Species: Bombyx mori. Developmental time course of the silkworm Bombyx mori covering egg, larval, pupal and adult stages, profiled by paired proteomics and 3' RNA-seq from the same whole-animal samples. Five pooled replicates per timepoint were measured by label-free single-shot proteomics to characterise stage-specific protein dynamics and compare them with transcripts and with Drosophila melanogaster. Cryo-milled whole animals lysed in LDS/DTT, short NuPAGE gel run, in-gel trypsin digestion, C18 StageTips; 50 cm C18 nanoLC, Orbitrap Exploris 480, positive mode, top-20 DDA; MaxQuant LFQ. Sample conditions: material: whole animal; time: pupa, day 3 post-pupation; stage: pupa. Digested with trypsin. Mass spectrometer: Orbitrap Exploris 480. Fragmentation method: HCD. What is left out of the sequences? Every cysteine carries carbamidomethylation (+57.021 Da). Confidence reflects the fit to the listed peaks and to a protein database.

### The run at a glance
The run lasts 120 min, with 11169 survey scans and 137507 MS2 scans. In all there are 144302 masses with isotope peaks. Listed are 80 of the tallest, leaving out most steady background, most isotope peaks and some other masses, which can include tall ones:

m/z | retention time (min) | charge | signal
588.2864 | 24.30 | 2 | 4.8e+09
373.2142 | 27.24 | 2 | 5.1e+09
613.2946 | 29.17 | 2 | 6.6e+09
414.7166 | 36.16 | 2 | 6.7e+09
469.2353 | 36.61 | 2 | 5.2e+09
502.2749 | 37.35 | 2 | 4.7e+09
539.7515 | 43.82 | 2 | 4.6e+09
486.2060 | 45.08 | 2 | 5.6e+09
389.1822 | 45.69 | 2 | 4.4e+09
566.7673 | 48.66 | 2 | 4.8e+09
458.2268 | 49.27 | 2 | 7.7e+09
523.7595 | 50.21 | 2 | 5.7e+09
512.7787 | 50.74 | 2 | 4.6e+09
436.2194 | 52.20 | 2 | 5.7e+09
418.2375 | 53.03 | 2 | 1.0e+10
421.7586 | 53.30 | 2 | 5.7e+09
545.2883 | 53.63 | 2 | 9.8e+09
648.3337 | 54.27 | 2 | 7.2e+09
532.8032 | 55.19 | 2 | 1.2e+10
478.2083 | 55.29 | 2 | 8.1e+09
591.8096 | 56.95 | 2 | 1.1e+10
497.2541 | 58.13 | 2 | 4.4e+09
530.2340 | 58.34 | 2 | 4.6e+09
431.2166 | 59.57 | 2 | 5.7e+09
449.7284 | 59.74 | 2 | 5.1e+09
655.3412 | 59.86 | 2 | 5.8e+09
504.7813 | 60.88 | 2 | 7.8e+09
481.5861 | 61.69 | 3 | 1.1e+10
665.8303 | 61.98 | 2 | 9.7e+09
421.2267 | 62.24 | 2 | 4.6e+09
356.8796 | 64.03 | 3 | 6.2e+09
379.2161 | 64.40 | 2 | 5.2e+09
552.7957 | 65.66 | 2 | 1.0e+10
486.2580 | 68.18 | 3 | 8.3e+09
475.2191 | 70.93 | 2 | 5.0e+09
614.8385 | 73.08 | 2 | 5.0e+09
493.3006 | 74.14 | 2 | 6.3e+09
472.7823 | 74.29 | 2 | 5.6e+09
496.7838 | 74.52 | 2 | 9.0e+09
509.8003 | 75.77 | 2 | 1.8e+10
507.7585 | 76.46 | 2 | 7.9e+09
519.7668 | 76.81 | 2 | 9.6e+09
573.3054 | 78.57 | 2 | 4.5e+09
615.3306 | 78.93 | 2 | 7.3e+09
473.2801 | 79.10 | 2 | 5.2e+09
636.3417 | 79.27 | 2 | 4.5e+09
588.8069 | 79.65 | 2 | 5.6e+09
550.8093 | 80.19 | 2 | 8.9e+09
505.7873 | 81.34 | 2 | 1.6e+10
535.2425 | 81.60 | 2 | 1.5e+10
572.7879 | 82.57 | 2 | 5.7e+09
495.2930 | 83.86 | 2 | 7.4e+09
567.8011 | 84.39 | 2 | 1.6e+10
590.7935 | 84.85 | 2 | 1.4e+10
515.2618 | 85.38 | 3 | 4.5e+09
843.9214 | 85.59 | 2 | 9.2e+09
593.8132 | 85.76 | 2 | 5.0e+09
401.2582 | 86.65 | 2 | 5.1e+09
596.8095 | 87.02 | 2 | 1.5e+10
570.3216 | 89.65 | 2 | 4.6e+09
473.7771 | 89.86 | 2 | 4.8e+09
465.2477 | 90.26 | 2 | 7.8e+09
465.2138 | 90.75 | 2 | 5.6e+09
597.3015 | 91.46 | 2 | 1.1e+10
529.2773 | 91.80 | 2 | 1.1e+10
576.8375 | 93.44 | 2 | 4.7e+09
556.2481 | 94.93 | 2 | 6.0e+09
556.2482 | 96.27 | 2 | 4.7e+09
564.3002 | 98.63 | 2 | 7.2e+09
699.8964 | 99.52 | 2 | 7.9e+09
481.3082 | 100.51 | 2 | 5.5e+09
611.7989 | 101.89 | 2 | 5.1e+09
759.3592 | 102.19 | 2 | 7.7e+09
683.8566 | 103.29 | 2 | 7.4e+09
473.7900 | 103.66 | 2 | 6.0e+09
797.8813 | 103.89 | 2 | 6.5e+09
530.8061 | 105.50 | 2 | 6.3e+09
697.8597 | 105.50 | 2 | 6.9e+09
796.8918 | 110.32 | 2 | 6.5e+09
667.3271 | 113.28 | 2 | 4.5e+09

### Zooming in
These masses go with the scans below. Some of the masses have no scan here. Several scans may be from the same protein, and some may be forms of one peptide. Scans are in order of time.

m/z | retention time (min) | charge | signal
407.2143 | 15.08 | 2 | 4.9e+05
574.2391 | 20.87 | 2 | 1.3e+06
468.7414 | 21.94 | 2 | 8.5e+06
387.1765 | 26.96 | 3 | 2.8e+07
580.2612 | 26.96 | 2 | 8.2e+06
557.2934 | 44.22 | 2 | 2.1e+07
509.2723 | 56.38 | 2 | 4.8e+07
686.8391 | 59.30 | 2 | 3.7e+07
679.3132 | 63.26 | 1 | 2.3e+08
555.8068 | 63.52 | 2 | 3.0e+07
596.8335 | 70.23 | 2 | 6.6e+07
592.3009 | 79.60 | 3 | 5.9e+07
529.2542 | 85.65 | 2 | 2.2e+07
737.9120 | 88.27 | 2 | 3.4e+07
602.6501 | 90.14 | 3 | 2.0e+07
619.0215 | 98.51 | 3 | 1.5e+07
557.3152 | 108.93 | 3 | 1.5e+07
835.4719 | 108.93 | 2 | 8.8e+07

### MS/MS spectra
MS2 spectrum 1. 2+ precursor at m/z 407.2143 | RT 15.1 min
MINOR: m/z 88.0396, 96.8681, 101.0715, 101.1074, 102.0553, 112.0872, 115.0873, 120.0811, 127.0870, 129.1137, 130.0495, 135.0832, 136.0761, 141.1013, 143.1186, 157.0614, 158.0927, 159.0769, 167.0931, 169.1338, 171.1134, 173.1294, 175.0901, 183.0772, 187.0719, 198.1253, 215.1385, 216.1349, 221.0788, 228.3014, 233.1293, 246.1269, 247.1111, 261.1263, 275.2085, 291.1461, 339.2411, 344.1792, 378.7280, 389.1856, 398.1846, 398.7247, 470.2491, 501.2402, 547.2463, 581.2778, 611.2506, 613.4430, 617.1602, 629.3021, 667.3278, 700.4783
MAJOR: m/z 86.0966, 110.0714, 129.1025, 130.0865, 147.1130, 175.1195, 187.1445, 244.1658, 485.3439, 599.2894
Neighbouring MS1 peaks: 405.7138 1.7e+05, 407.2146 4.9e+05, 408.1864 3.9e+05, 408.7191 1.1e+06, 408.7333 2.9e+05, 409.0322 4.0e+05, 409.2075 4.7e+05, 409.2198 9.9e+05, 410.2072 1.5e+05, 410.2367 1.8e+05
Shortlist: none found

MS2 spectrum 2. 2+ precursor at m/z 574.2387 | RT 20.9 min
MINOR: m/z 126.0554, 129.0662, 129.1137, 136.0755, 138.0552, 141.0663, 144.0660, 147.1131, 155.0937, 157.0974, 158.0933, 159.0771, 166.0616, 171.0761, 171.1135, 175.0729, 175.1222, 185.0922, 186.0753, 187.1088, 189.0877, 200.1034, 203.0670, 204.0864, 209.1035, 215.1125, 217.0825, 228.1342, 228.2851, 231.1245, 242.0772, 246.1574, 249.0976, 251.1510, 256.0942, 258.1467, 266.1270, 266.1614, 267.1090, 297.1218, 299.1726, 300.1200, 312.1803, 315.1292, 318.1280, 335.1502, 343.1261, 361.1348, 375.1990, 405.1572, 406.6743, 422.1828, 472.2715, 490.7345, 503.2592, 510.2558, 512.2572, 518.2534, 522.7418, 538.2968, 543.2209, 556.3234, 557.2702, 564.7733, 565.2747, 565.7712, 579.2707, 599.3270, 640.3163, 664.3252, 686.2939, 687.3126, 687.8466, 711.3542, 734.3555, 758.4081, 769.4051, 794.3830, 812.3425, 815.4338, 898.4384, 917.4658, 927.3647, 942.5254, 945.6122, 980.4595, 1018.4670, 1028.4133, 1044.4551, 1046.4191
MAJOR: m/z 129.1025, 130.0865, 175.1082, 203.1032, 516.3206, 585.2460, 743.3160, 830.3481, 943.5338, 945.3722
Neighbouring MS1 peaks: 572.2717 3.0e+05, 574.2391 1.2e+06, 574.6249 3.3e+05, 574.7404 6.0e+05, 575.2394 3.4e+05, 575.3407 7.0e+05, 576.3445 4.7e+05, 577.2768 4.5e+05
Shortlist:
  TTDSGTYSCR [0.99]
Protein: KETTIN (Bmkettin, Q8T103)
Labelled peaks: y1+ 175.12; y2+ 335.15; y3+ 422.18; y4+ 585.25; y5+ 686.29; y6+ 743.32; y7+ 830.35; y8+ 945.37; y9+ 1046.42; b2+ 203.10; b3+ 318.13; y1-NH3+ 158.09; y7-H2O+ 812.34; y7-H2O++ 406.67; y8-H2O+ 927.36; y9-H2O+ 1028.41; b2-H2O+ 185.09; b3-H2O+ 300.12; a2+ 175.11; int GT-H2O 141.07; int GT 159.08; int DS-CO 175.07; int TD-CO 189.09; int DS 203.07; int TD 217.08; int TDSG 361.13; imm R 129.11; imm Y 136.08

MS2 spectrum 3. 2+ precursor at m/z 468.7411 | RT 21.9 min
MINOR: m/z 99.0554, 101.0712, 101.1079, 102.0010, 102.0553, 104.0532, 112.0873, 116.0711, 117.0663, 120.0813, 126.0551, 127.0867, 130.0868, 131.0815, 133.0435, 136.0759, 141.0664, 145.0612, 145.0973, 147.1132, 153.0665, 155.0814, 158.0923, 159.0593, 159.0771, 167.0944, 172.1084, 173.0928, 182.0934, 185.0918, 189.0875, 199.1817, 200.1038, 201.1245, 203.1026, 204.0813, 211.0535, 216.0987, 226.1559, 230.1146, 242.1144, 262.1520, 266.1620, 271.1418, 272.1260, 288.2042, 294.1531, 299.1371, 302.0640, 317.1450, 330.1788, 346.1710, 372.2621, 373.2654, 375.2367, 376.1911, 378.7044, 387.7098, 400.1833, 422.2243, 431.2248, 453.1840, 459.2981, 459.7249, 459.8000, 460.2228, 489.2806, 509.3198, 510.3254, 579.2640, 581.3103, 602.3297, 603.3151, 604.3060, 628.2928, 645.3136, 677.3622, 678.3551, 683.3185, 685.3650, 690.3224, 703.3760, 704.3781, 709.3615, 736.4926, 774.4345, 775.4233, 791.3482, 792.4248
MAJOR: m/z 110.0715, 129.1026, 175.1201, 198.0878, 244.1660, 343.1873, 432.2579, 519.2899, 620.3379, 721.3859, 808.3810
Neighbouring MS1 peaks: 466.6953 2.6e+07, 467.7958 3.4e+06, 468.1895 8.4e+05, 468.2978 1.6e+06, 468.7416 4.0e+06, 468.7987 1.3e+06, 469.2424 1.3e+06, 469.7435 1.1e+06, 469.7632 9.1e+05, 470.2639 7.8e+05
Shortlist:
  GSATTSGSLR [0.99]
Protein: KETTIN (Bmkettin, Q8T103)
Labelled peaks: y1+ 175.12; y2+ 288.20; y3+ 375.24; y4+ 432.26; y5+ 519.29; y6+ 620.34; y7+ 721.39; y8+ 792.42; b2+ 145.06; b3+ 216.10; b4+ 317.15; y1-NH3+ 158.09; y6-H2O+ 602.33; y6-NH3+ 603.32; y7-H2O+ 703.38; y8-H2O++ 387.71; y9-H2O++ 431.22; b3-H2O+ 198.09; b4-H2O+ 299.14; b5-H2O+ 400.18; a2+ 117.07; imm R-NH3 112.09

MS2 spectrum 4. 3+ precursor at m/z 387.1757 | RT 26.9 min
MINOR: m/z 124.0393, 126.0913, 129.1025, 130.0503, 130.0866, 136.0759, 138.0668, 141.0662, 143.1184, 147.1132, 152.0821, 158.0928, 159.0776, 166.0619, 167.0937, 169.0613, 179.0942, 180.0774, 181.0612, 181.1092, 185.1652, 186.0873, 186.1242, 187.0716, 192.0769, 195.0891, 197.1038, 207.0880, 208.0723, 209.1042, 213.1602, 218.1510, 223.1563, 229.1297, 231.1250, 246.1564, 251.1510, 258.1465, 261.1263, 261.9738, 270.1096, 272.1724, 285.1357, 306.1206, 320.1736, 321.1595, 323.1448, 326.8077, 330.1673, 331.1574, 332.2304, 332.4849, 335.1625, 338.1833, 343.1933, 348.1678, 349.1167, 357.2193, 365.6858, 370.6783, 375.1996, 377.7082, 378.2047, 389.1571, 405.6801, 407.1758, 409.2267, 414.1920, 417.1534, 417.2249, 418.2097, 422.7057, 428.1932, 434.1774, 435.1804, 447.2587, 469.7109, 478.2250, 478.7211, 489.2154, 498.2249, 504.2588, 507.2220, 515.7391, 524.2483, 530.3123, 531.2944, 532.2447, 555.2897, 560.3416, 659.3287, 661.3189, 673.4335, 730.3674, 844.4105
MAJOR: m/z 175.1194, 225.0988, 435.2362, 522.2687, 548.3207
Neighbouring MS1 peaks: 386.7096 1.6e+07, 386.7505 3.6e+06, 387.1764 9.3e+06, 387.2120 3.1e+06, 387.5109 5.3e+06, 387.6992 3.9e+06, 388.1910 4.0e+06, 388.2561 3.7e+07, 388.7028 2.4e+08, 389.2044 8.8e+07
Shortlist:
  EGENAHFEAR [0.99]
Protein: KETTIN (Bmkettin, Q8T103)
Labelled peaks: y1+ 175.12; y2+ 246.16; y3+ 375.20; y4+ 522.27; y5+ 659.33; y5++ 330.17; y6+ 730.37; y6++ 365.69; y7+ 844.41; y7++ 422.71; y9++ 515.74; b2+ 187.07; y1-NH3+ 158.09; y2-NH3+ 229.13; y4-H2O+ 504.26; y5-H2O++ 321.16; y7-NH3++ 414.19; y8-H2O++ 478.23; y8-NH3++ 478.72; y9-NH3++ 507.22; b2-H2O+ 169.06; a2+ 159.08; int NAH 323.14

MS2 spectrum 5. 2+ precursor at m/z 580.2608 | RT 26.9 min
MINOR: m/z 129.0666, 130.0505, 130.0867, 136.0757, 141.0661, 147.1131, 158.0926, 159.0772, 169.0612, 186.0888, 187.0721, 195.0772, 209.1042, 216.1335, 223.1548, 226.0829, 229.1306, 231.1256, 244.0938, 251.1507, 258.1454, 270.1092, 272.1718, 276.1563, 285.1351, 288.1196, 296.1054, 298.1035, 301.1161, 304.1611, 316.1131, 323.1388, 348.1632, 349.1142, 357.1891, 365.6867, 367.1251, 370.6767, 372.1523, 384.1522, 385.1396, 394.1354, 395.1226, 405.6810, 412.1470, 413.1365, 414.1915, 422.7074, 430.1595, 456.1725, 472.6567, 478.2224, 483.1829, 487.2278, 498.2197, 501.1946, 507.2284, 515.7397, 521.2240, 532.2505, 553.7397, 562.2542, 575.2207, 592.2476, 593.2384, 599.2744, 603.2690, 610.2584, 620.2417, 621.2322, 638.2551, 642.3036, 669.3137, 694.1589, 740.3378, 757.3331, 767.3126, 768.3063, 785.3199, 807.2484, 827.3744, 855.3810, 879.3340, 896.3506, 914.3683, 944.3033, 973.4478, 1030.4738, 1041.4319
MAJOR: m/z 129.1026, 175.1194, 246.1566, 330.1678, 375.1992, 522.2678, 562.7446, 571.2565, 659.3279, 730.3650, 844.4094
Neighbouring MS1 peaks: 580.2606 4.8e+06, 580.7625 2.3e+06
Same neutral mass as scan 4, at another charge and at about the same time. Shared peaks include that scan's y4+, y5+, y5++, y6+, y6++, y7+, y7++ and y9++.
Shortlist:
  EGENAHFEAR [0.99]
Protein: KETTIN (Bmkettin, Q8T103)
Labelled peaks: y1+ 175.12; y2+ 246.16; y3+ 375.20; y4+ 522.27; y5+ 659.33; y5++ 330.17; y6+ 730.37; y6++ 365.69; y7+ 844.41; y7++ 422.71; y8+ 973.45; y8++ 487.23; y9+ 1030.47; y9++ 515.74; b2+ 187.07; b3+ 316.11; b4+ 430.16; b5+ 501.19; b6+ 638.26; b7+ 785.32; b8+ 914.37; y1-NH3+ 158.09; y2-NH3+ 229.13; y3-H2O+ 357.19; y5-NH3+ 642.30; y7-NH3+ 827.37; y7-NH3++ 414.19; y8-H2O++ 478.22; y9-NH3++ 507.23; b2-H2O+ 169.06; b3-H2O+ 298.10; b4-H2O+ 412.15; b5-H2O+ 483.18; b6-H2O+ 620.24; b6-NH3+ 621.23; b7-H2O+ 767.31; b8-H2O+ 896.35; a2+ 159.08; a3+ 288.12; a6+ 610.26; a7+ 757.33; prec-H2O++ 571.26; int NA 186.09; int AH 209.10; int EN-H2O 226.08; int EN 244.09; int HF 285.14; int GEN 301.12; int GENA 372.15

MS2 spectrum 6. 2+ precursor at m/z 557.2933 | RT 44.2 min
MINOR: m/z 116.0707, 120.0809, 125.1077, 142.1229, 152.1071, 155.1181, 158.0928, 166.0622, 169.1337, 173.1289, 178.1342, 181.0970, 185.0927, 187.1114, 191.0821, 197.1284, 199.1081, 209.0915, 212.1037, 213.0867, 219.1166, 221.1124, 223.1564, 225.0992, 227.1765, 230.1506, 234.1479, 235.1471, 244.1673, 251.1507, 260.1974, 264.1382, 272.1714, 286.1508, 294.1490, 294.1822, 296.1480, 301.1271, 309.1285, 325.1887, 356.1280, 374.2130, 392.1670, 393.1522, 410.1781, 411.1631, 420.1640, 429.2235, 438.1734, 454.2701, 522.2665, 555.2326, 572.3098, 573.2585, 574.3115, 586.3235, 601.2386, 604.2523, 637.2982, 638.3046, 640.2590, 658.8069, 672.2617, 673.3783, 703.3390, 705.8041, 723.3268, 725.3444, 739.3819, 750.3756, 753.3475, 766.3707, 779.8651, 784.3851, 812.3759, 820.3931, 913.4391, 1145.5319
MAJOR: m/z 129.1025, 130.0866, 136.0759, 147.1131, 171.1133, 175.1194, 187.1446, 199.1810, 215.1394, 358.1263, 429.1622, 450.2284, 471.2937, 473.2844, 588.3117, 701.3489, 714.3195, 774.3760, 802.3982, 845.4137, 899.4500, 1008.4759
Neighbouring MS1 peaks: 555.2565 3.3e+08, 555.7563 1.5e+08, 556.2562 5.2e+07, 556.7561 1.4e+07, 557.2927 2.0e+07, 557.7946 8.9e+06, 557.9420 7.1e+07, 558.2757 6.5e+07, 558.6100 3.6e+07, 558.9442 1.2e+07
Shortlist:
  LTPTDDPNLK [0.99]
Protein: KETTIN (Bmkettin, Q8T103)
Labelled peaks: y1+ 147.11; y2+ 260.20; y4+ 471.29; y5+ 586.32; y6+ 701.35; y7+ 802.40; y8+ 899.45; y8++ 450.23; b2+ 215.14; y1-H2O+ 129.10; y1-NH3+ 130.09; y4-NH3+ 454.27; y7-H2O+ 784.39; b2-H2O+ 197.13; b3-H2O+ 294.18; a2+ 187.14; int PNL 325.19; int PTDD 429.16; int PTDDPN 640.26
Looks chimeric with: LIEGNHYAADDVAQR [z=3] - y1+ 175.12; b2+ 227.18; y3+ 374.21; y4+ 473.28; y5+ 588.31; y6+ 703.34; y7+ 774.38; y8+ 845.41; y9+ 1008.48; y10+ 1145.53

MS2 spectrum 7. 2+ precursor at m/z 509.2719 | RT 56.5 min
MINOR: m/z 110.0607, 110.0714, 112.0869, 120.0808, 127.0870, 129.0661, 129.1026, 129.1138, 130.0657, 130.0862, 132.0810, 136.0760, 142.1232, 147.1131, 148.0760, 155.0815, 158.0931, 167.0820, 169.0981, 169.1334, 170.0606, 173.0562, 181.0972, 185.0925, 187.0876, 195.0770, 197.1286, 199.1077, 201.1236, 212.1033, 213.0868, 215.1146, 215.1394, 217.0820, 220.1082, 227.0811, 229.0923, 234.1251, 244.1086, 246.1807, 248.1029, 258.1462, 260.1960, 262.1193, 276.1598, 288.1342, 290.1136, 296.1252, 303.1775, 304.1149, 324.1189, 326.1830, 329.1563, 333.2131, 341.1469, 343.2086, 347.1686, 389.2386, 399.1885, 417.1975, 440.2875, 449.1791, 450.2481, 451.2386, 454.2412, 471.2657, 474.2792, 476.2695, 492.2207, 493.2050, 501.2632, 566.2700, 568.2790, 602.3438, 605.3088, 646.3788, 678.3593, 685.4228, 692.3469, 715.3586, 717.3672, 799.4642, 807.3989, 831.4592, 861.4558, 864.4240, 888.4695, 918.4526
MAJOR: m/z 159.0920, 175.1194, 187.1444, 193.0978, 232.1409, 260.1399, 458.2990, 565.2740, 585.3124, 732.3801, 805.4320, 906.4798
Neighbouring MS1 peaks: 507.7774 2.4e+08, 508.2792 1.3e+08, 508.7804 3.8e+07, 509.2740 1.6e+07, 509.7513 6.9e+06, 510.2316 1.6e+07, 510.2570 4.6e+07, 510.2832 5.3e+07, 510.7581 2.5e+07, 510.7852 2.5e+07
Shortlist:
  WGQAEISVK [0.90]
Protein: KETTIN (Bmkettin, Q8T103)
Labelled peaks: y1+ 147.11; y2+ 246.18; y3+ 333.21; y6+ 646.38; y8+ 831.46; b2+ 244.11; y1-H2O+ 129.10; y1-NH3+ 130.09; y4-NH3++ 215.14; imm W 159.09

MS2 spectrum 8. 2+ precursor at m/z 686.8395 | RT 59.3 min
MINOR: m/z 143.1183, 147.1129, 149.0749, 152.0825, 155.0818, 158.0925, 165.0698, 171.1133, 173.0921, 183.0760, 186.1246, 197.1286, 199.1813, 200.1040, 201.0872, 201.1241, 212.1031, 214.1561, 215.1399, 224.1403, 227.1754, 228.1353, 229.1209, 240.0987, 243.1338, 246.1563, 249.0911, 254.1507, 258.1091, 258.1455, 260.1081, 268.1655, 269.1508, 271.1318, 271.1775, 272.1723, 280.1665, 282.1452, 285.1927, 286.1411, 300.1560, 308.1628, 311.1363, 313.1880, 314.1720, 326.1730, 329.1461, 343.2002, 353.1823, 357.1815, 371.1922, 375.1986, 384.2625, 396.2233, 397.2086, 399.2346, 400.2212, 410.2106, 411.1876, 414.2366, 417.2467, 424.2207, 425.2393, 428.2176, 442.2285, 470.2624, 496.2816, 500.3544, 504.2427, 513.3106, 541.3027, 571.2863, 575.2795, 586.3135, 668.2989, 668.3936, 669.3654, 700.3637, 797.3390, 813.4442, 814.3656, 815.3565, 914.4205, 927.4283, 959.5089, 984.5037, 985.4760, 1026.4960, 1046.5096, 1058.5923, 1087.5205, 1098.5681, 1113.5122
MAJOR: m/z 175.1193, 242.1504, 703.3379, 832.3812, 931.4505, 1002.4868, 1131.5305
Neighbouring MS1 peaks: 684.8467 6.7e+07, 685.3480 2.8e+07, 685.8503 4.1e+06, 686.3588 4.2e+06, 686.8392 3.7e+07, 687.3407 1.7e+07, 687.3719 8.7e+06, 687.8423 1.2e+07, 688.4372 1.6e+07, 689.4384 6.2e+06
Shortlist:
  AGLEAVEQAEEAR [0.99]
Protein: KETTIN (Bmkettin, Q8T103)
Labelled peaks: y1+ 175.12; y2+ 246.16; y3+ 375.20; y4+ 504.24; y5+ 575.28; y6+ 703.34; y7+ 832.38; y8+ 931.45; y9+ 1002.49; y10+ 1131.53; b3+ 242.15; b4+ 371.19; b5+ 442.23; b6+ 541.30; y1-NH3+ 158.09; y7-H2O+ 814.37; y7-NH3+ 815.36; y8-NH3+ 914.42; y10-H2O+ 1113.51; b3-H2O+ 224.14; b4-H2O+ 353.18; b5-H2O+ 424.22; a3+ 214.16; a4+ 343.20; a5+ 414.24; int GL-CO 143.12; int GL 171.11; int EA-CO 173.09; int EA-H2O 183.08; int QA 200.10; int EA 201.09; int VE-CO 201.12; int LE-CO 215.14; int VE 229.12; int EQ-H2O 240.10; int LE 243.13; int EQ 258.11; int GLE-H2O 282.15; int GLE 300.16; int EQA-H2O 311.14; int LEA 314.17; int EQA 329.15; int AVEQ 428.22

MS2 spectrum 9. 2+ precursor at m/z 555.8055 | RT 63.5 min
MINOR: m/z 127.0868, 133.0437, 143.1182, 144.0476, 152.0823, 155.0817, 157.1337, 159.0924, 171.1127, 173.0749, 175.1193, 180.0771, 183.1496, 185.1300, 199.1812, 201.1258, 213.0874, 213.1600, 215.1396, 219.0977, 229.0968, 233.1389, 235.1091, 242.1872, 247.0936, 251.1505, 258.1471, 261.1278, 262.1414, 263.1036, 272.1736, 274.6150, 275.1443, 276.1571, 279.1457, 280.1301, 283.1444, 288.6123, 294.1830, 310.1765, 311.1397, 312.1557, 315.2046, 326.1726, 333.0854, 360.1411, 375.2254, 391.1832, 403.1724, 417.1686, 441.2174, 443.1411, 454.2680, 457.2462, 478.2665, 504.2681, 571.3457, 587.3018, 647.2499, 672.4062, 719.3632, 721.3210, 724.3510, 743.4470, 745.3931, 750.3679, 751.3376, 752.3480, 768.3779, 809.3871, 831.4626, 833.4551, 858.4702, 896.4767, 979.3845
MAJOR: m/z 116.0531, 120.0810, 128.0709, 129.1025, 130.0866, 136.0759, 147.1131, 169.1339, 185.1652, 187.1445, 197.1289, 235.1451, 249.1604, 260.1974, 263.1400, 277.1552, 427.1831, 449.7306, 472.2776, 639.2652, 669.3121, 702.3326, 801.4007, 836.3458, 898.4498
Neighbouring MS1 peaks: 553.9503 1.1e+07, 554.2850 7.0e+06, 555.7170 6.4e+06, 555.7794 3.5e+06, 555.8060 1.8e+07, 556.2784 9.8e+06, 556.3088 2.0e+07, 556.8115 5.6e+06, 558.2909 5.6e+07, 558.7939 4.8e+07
Shortlist:
  LVPVDDPDLK [0.99]
Protein: KETTIN (Bmkettin, Q8T103)
Labelled peaks: y1+ 147.11; y2+ 260.20; y3+ 375.23; y4+ 472.28; y5+ 587.30; y6+ 702.33; y7+ 801.40; y8+ 898.45; y8++ 449.73; b2+ 213.16; y1-H2O+ 129.10; y1-NH3+ 130.09; y2-H2O+ 242.19; y4-H2O+ 454.27; y8-NH3++ 441.22; a2+ 185.17; int PVD 312.16; int PDL 326.17; int PVDD 427.18; int DDPD 443.14; int PVDDPD 639.27

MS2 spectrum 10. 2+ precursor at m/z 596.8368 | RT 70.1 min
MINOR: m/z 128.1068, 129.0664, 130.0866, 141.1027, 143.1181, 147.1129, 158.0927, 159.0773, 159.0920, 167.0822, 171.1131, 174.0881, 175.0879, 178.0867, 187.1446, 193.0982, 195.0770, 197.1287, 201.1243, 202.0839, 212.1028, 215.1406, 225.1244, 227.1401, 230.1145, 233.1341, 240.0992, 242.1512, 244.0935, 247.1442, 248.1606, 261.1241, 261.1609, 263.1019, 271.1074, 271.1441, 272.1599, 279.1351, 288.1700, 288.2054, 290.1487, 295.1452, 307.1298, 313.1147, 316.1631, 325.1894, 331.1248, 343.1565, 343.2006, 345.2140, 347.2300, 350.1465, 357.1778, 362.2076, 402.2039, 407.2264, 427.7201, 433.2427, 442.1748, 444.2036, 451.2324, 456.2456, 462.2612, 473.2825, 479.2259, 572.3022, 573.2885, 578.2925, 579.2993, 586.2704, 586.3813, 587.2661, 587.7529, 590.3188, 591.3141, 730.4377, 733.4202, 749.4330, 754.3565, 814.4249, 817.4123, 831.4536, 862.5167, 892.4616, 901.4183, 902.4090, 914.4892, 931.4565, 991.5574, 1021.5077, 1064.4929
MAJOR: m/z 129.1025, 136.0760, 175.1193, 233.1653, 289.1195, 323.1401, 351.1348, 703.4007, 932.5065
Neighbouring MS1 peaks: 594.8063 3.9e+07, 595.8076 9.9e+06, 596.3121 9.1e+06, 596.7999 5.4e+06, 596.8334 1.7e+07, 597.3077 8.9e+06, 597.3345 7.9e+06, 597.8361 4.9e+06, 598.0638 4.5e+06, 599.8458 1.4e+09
Shortlist:
  FITQIQDVTK [0.90]
Protein: KETTIN (Bmkettin, Q8T103)
Labelled peaks: y1+ 147.11; y2+ 248.16; y3+ 347.23; y4+ 462.26; y5+ 590.32; y6+ 703.40; y7+ 831.45; y8+ 932.51; b2+ 261.16; b3+ 362.21; y1-H2O+ 129.10; y1-NH3+ 130.09; y5-H2O+ 572.30; y5-NH3+ 573.29; y6-H2O++ 343.20; y7-NH3+ 814.42; y7-H2O++ 407.23; y8-H2O+ 914.49; a2+ 233.17; int IQD 357.18; int IQDV 456.25

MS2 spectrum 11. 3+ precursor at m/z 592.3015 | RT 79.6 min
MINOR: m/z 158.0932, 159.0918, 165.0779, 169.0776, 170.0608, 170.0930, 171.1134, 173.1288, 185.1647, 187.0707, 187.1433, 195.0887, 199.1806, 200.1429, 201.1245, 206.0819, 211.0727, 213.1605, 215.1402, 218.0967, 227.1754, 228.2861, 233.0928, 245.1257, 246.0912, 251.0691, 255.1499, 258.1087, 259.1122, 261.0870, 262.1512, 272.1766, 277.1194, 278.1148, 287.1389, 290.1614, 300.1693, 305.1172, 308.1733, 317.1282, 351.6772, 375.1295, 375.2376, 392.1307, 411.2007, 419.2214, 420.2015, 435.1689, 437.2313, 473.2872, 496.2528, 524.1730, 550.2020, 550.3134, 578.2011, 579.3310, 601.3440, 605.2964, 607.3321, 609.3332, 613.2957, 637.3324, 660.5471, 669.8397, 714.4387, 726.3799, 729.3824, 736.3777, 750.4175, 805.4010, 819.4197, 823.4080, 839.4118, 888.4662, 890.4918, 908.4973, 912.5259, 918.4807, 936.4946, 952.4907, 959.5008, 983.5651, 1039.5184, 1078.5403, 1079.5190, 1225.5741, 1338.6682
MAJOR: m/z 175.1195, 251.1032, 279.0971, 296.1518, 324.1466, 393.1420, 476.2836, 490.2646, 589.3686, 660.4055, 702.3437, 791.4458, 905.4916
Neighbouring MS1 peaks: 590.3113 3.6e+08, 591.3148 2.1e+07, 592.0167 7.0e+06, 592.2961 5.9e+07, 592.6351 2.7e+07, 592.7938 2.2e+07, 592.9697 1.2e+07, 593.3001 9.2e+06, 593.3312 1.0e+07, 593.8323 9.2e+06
Shortlist:
  HWLLGESLHPDSLDR [0.99]
Protein: KETTIN (Bmkettin, Q8T103)
Labelled peaks: y1+ 175.12; y4+ 490.26; y5+ 605.30; y6+ 702.34; y6++ 351.68; y7+ 839.41; y7++ 420.20; y8+ 952.49; y9+ 1039.52; y11+ 1225.57; y11++ 613.30; y12+ 1338.67; y12++ 669.84; y13++ 726.38; y14++ 819.42; b2+ 324.15; b3+ 437.23; b4+ 550.31; b5+ 607.33; b6+ 736.38; b7+ 823.41; b8+ 936.49; y1-NH3+ 158.09; y7-H2O++ 411.20; b3-H2O+ 419.22; b7-H2O+ 805.40; b8-H2O+ 918.48; a2+ 296.15; a8+ 908.50; imm W 159.09

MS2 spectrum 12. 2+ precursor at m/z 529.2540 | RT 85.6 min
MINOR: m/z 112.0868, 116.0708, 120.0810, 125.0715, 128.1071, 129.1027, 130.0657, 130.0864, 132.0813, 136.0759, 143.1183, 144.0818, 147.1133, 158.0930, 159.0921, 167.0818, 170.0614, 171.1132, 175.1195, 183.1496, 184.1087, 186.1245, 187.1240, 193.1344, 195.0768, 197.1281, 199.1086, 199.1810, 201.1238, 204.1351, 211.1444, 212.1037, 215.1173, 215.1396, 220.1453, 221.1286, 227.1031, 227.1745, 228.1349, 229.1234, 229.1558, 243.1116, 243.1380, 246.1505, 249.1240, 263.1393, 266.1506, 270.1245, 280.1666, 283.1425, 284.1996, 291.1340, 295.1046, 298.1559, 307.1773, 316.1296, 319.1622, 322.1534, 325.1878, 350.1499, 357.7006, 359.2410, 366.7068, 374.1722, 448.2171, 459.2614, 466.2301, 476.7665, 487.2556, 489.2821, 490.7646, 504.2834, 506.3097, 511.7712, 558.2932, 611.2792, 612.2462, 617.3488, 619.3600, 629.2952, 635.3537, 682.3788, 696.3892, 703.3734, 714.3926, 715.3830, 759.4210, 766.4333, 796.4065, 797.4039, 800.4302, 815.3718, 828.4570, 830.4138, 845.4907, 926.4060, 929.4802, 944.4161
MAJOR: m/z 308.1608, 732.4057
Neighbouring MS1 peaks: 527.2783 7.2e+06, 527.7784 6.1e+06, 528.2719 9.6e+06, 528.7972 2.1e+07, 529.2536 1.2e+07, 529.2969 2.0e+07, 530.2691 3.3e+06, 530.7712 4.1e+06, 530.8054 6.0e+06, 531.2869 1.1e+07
Shortlist:
  IEWYFN[Deamidated]GK [0.98]
Protein: KETTIN (Bmkettin, Q8T103)
Labelled peaks: y1+ 147.11; y2+ 204.14; y3+ 319.16; y4+ 466.23; y5+ 629.30; y6+ 815.37; y7+ 944.42; b2+ 243.14; y1-H2O+ 129.10; y1-NH3+ 130.09; y2-H2O+ 186.12; y4-H2O+ 448.22; y7-H2O+ 926.41; a2+ 215.14; imm F 120.08; imm Y 136.08; imm W 159.09

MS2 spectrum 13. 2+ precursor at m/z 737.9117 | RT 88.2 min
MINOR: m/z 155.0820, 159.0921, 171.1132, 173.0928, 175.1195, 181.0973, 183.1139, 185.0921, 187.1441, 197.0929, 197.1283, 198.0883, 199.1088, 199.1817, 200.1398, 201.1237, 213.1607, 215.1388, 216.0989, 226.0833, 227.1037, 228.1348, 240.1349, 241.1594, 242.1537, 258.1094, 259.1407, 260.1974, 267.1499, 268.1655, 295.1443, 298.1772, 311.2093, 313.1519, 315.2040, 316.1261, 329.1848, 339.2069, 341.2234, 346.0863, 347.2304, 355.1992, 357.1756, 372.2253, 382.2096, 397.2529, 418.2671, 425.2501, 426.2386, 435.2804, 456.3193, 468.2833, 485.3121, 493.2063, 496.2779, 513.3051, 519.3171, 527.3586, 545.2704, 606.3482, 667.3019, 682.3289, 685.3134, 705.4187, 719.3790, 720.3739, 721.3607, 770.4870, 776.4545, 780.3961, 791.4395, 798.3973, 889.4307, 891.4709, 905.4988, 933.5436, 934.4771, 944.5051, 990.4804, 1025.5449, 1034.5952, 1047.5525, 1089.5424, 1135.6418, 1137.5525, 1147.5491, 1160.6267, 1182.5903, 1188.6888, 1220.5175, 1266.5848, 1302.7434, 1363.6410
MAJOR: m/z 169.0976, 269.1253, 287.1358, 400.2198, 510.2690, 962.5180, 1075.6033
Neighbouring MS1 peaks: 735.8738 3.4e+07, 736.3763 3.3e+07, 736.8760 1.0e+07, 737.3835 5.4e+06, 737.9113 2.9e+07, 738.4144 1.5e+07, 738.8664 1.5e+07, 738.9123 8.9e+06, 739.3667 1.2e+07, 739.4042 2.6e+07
Shortlist:
  ATNLLGEAVSTASIK [0.99]
Protein: KETTIN (Bmkettin, Q8T103)
Labelled peaks: y2+ 260.20; y3+ 347.23; y4+ 418.27; y5+ 519.32; y6+ 606.35; y7+ 705.42; y8+ 776.45; y9+ 905.50; y10+ 962.52; y11+ 1075.60; y12+ 1188.69; y13+ 1302.74; b2+ 173.09; b3+ 287.14; b4+ 400.22; b5+ 513.31; y10-H2O+ 944.51; b2-H2O+ 155.08; b3-H2O+ 269.13; b4-H2O+ 382.21; b5-NH3+ 496.28; a3+ 259.14; a4+ 372.23; a5+ 485.31; int LG 171.11; int SI-H2O 183.11; int TN-H2O 198.09; int NL-CO 200.14; int SI 201.12; int TN 216.10; int NL 228.13; int GEA 258.11; int TNL 329.18; int GEAV 357.18

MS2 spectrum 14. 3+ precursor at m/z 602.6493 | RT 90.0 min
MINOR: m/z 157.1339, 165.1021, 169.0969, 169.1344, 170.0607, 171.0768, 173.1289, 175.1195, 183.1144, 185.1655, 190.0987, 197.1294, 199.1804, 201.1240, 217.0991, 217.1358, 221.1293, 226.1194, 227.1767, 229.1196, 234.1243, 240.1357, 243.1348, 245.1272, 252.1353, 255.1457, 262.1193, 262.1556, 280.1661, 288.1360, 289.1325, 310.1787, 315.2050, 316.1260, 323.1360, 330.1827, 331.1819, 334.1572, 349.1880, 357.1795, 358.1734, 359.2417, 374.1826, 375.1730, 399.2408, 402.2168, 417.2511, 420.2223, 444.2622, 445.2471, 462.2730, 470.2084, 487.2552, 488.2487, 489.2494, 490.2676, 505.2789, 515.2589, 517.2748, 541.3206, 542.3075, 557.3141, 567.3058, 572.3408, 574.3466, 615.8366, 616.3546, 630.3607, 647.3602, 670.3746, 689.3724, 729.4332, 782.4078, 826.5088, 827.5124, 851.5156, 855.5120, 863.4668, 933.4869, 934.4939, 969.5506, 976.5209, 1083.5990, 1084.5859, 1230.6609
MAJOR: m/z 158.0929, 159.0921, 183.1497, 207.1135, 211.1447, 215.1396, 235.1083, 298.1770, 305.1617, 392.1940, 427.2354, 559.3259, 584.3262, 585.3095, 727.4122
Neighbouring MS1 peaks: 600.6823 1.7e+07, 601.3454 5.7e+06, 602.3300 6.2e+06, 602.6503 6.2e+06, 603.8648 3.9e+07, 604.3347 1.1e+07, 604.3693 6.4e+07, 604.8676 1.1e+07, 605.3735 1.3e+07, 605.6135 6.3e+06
Shortlist:
  IEWFFNNKPLPSGTR [0.99]
Protein: KETTIN (Bmkettin, Q8T103)
Labelled peaks: y1+ 175.12; y4+ 420.22; y5+ 517.27; y6+ 630.36; y7+ 727.41; y8+ 855.51; y9+ 969.55; y10+ 1083.60; y11+ 1230.66; y11++ 615.84; y12++ 689.37; y13++ 782.41; b2+ 243.13; y1-NH3+ 158.09; a2+ 215.14; imm W 159.09

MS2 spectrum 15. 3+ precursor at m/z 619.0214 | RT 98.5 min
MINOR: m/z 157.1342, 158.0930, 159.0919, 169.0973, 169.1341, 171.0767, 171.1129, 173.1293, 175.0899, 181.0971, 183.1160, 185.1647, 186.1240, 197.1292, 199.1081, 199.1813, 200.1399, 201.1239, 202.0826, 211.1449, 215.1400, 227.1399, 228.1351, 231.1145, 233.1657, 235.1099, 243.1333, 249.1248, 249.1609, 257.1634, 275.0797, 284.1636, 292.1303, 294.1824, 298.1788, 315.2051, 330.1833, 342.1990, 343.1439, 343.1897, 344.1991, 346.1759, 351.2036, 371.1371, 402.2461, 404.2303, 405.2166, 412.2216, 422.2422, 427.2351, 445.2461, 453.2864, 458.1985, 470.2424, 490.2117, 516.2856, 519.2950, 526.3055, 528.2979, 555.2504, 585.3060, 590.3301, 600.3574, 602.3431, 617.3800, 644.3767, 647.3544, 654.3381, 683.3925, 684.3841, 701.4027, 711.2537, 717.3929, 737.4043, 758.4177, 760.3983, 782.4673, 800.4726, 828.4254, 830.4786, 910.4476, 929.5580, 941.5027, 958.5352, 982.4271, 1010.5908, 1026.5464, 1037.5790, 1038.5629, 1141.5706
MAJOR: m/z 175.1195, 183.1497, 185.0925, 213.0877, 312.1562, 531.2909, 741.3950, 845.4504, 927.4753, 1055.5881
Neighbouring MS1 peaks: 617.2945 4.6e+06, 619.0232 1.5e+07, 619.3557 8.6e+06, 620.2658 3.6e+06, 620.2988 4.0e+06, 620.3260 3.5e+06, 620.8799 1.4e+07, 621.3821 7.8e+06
Shortlist:
  GKAPVFTVPLSNIENLR [0.99]
Protein: KETTIN (Bmkettin, Q8T103)
Labelled peaks: y1+ 175.12; y3+ 402.25; y4+ 531.29; y5+ 644.38; y6+ 758.42; y7+ 845.45; y8+ 958.54; y9+ 1055.59; y9++ 528.30; b2+ 186.12; b3+ 257.16; b5+ 453.29; b6+ 600.36; b7+ 701.40; b7++ 351.20; b8+ 800.47; y1-NH3+ 158.09; y6-NH3+ 741.40; y7-NH3+ 828.43; y8-NH3+ 941.50; y9-H2O+ 1037.58; y9-NH3+ 1038.56; y9-H2O++ 519.30; b2-NH3+ 169.10; b7-H2O+ 683.39; b7-H2O++ 342.20; b8-H2O+ 782.47; int TVP 298.18; int PVF 344.20; int PLSN 412.22; int PVFT 445.25

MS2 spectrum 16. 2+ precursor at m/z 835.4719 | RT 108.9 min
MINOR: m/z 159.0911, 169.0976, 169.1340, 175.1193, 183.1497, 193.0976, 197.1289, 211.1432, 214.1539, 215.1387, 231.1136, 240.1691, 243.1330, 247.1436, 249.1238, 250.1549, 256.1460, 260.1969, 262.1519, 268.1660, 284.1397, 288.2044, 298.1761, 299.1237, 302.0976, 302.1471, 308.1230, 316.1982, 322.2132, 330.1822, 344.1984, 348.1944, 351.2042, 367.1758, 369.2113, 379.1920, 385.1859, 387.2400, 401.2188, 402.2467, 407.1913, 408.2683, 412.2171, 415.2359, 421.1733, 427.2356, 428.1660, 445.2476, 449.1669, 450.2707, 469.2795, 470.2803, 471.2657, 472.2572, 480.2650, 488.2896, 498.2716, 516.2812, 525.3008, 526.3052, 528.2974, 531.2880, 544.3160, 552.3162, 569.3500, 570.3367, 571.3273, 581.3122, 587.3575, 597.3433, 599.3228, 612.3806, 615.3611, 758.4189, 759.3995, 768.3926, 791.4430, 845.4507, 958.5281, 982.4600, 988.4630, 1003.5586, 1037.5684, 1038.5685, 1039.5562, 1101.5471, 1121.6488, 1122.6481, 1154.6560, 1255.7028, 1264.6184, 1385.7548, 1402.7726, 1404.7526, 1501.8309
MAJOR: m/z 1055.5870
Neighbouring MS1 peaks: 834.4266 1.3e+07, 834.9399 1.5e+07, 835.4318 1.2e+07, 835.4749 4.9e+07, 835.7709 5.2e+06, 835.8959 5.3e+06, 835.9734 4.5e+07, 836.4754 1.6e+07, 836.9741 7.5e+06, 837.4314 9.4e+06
Relative to scan 15, the neutral mass is about 185.11 Da lighter. The peaks in common include that scan's y1+, y3+, y4+, y6+, y7+, y8+, y9+ and y9++. Shifted by that mass: that scan's b5+ to 268.17 (b3+ here), b6+ to 415.24 (b4+ here), b7+ to 516.28 (b5+ here).
Shortlist:
  APVFTVPLSNIENLR [0.99]
Protein: KETTIN (Bmkettin, Q8T103)
Labelled peaks: y1+ 175.12; y2+ 288.20; y3+ 402.25; y4+ 531.29; y6+ 758.42; y7+ 845.45; y8+ 958.53; y9+ 1055.59; y9++ 528.30; y10+ 1154.66; y11+ 1255.70; y12+ 1402.77; y13+ 1501.83; b2+ 169.10; b3+ 268.17; b4+ 415.24; b5+ 516.28; y9-H2O+ 1037.57; y9-NH3+ 1038.57; y12-NH3+ 1385.75; y14-NH3++ 791.44; b3-H2O+ 250.15; b5-H2O+ 498.27; b6-H2O+ 597.34; a3+ 240.17; a4+ 387.24; a5+ 488.29; int PV-CO 169.13; int PL-CO 183.15; int PV 197.13; int PL 211.14; int IE-CO 215.14; int FT-H2O 231.11; int IE 243.13; int VF 247.14; int FT 249.12; int TVP 298.18; int VFT-H2O 330.18; int PVF 344.20; int VFT 348.19; int PLSN 412.22; int PVFT 445.25; int PLSNI 525.30; int PVFTV 544.32

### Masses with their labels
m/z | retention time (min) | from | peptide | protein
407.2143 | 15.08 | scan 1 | unknown | -
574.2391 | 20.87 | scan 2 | TTDSGTYSCR | Bmkettin
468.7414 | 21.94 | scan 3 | GSATTSGSLR | Bmkettin
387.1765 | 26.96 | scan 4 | EGENAHFEAR | Bmkettin
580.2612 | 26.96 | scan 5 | EGENAHFEAR | Bmkettin
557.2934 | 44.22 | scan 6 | LTPTDDPNLK | Bmkettin
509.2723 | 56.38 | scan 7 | WGQAEISVK | Bmkettin
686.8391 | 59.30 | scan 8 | AGLEAVEQAEEAR | Bmkettin
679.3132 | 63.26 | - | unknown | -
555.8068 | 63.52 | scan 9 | LVPVDDPDLK | Bmkettin
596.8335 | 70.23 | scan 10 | FITQIQDVTK | Bmkettin
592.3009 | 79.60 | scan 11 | HWLLGESLHPDSLDR | Bmkettin
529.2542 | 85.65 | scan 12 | IEWYFN[Deamidated]GK | Bmkettin
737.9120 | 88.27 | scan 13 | ATNLLGEAVSTASIK | Bmkettin
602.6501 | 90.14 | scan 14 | IEWFFNNKPLPSGTR | Bmkettin
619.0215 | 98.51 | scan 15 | GKAPVFTVPLSNIENLR | Bmkettin
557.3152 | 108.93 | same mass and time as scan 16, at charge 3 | APVFTVPLSNIENLR | Bmkettin
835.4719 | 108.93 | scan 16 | APVFTVPLSNIENLR | Bmkettin

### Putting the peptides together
- Scans 2, 3, 4, 5, 6, 7, 8, 9, 10, 11, 12, 13, 14, 15 and 16: 14 peptides of KETTIN (Bmkettin, Q8T103). These scans cover residues 2720-2734, 2739-2753, 2808-2822, 2856-2865, 2883-2895, 2946-2953, 3116-3125, 3130-3138, 3285-3294, 3307-3316 and 3419-3455 of its 4816 residues.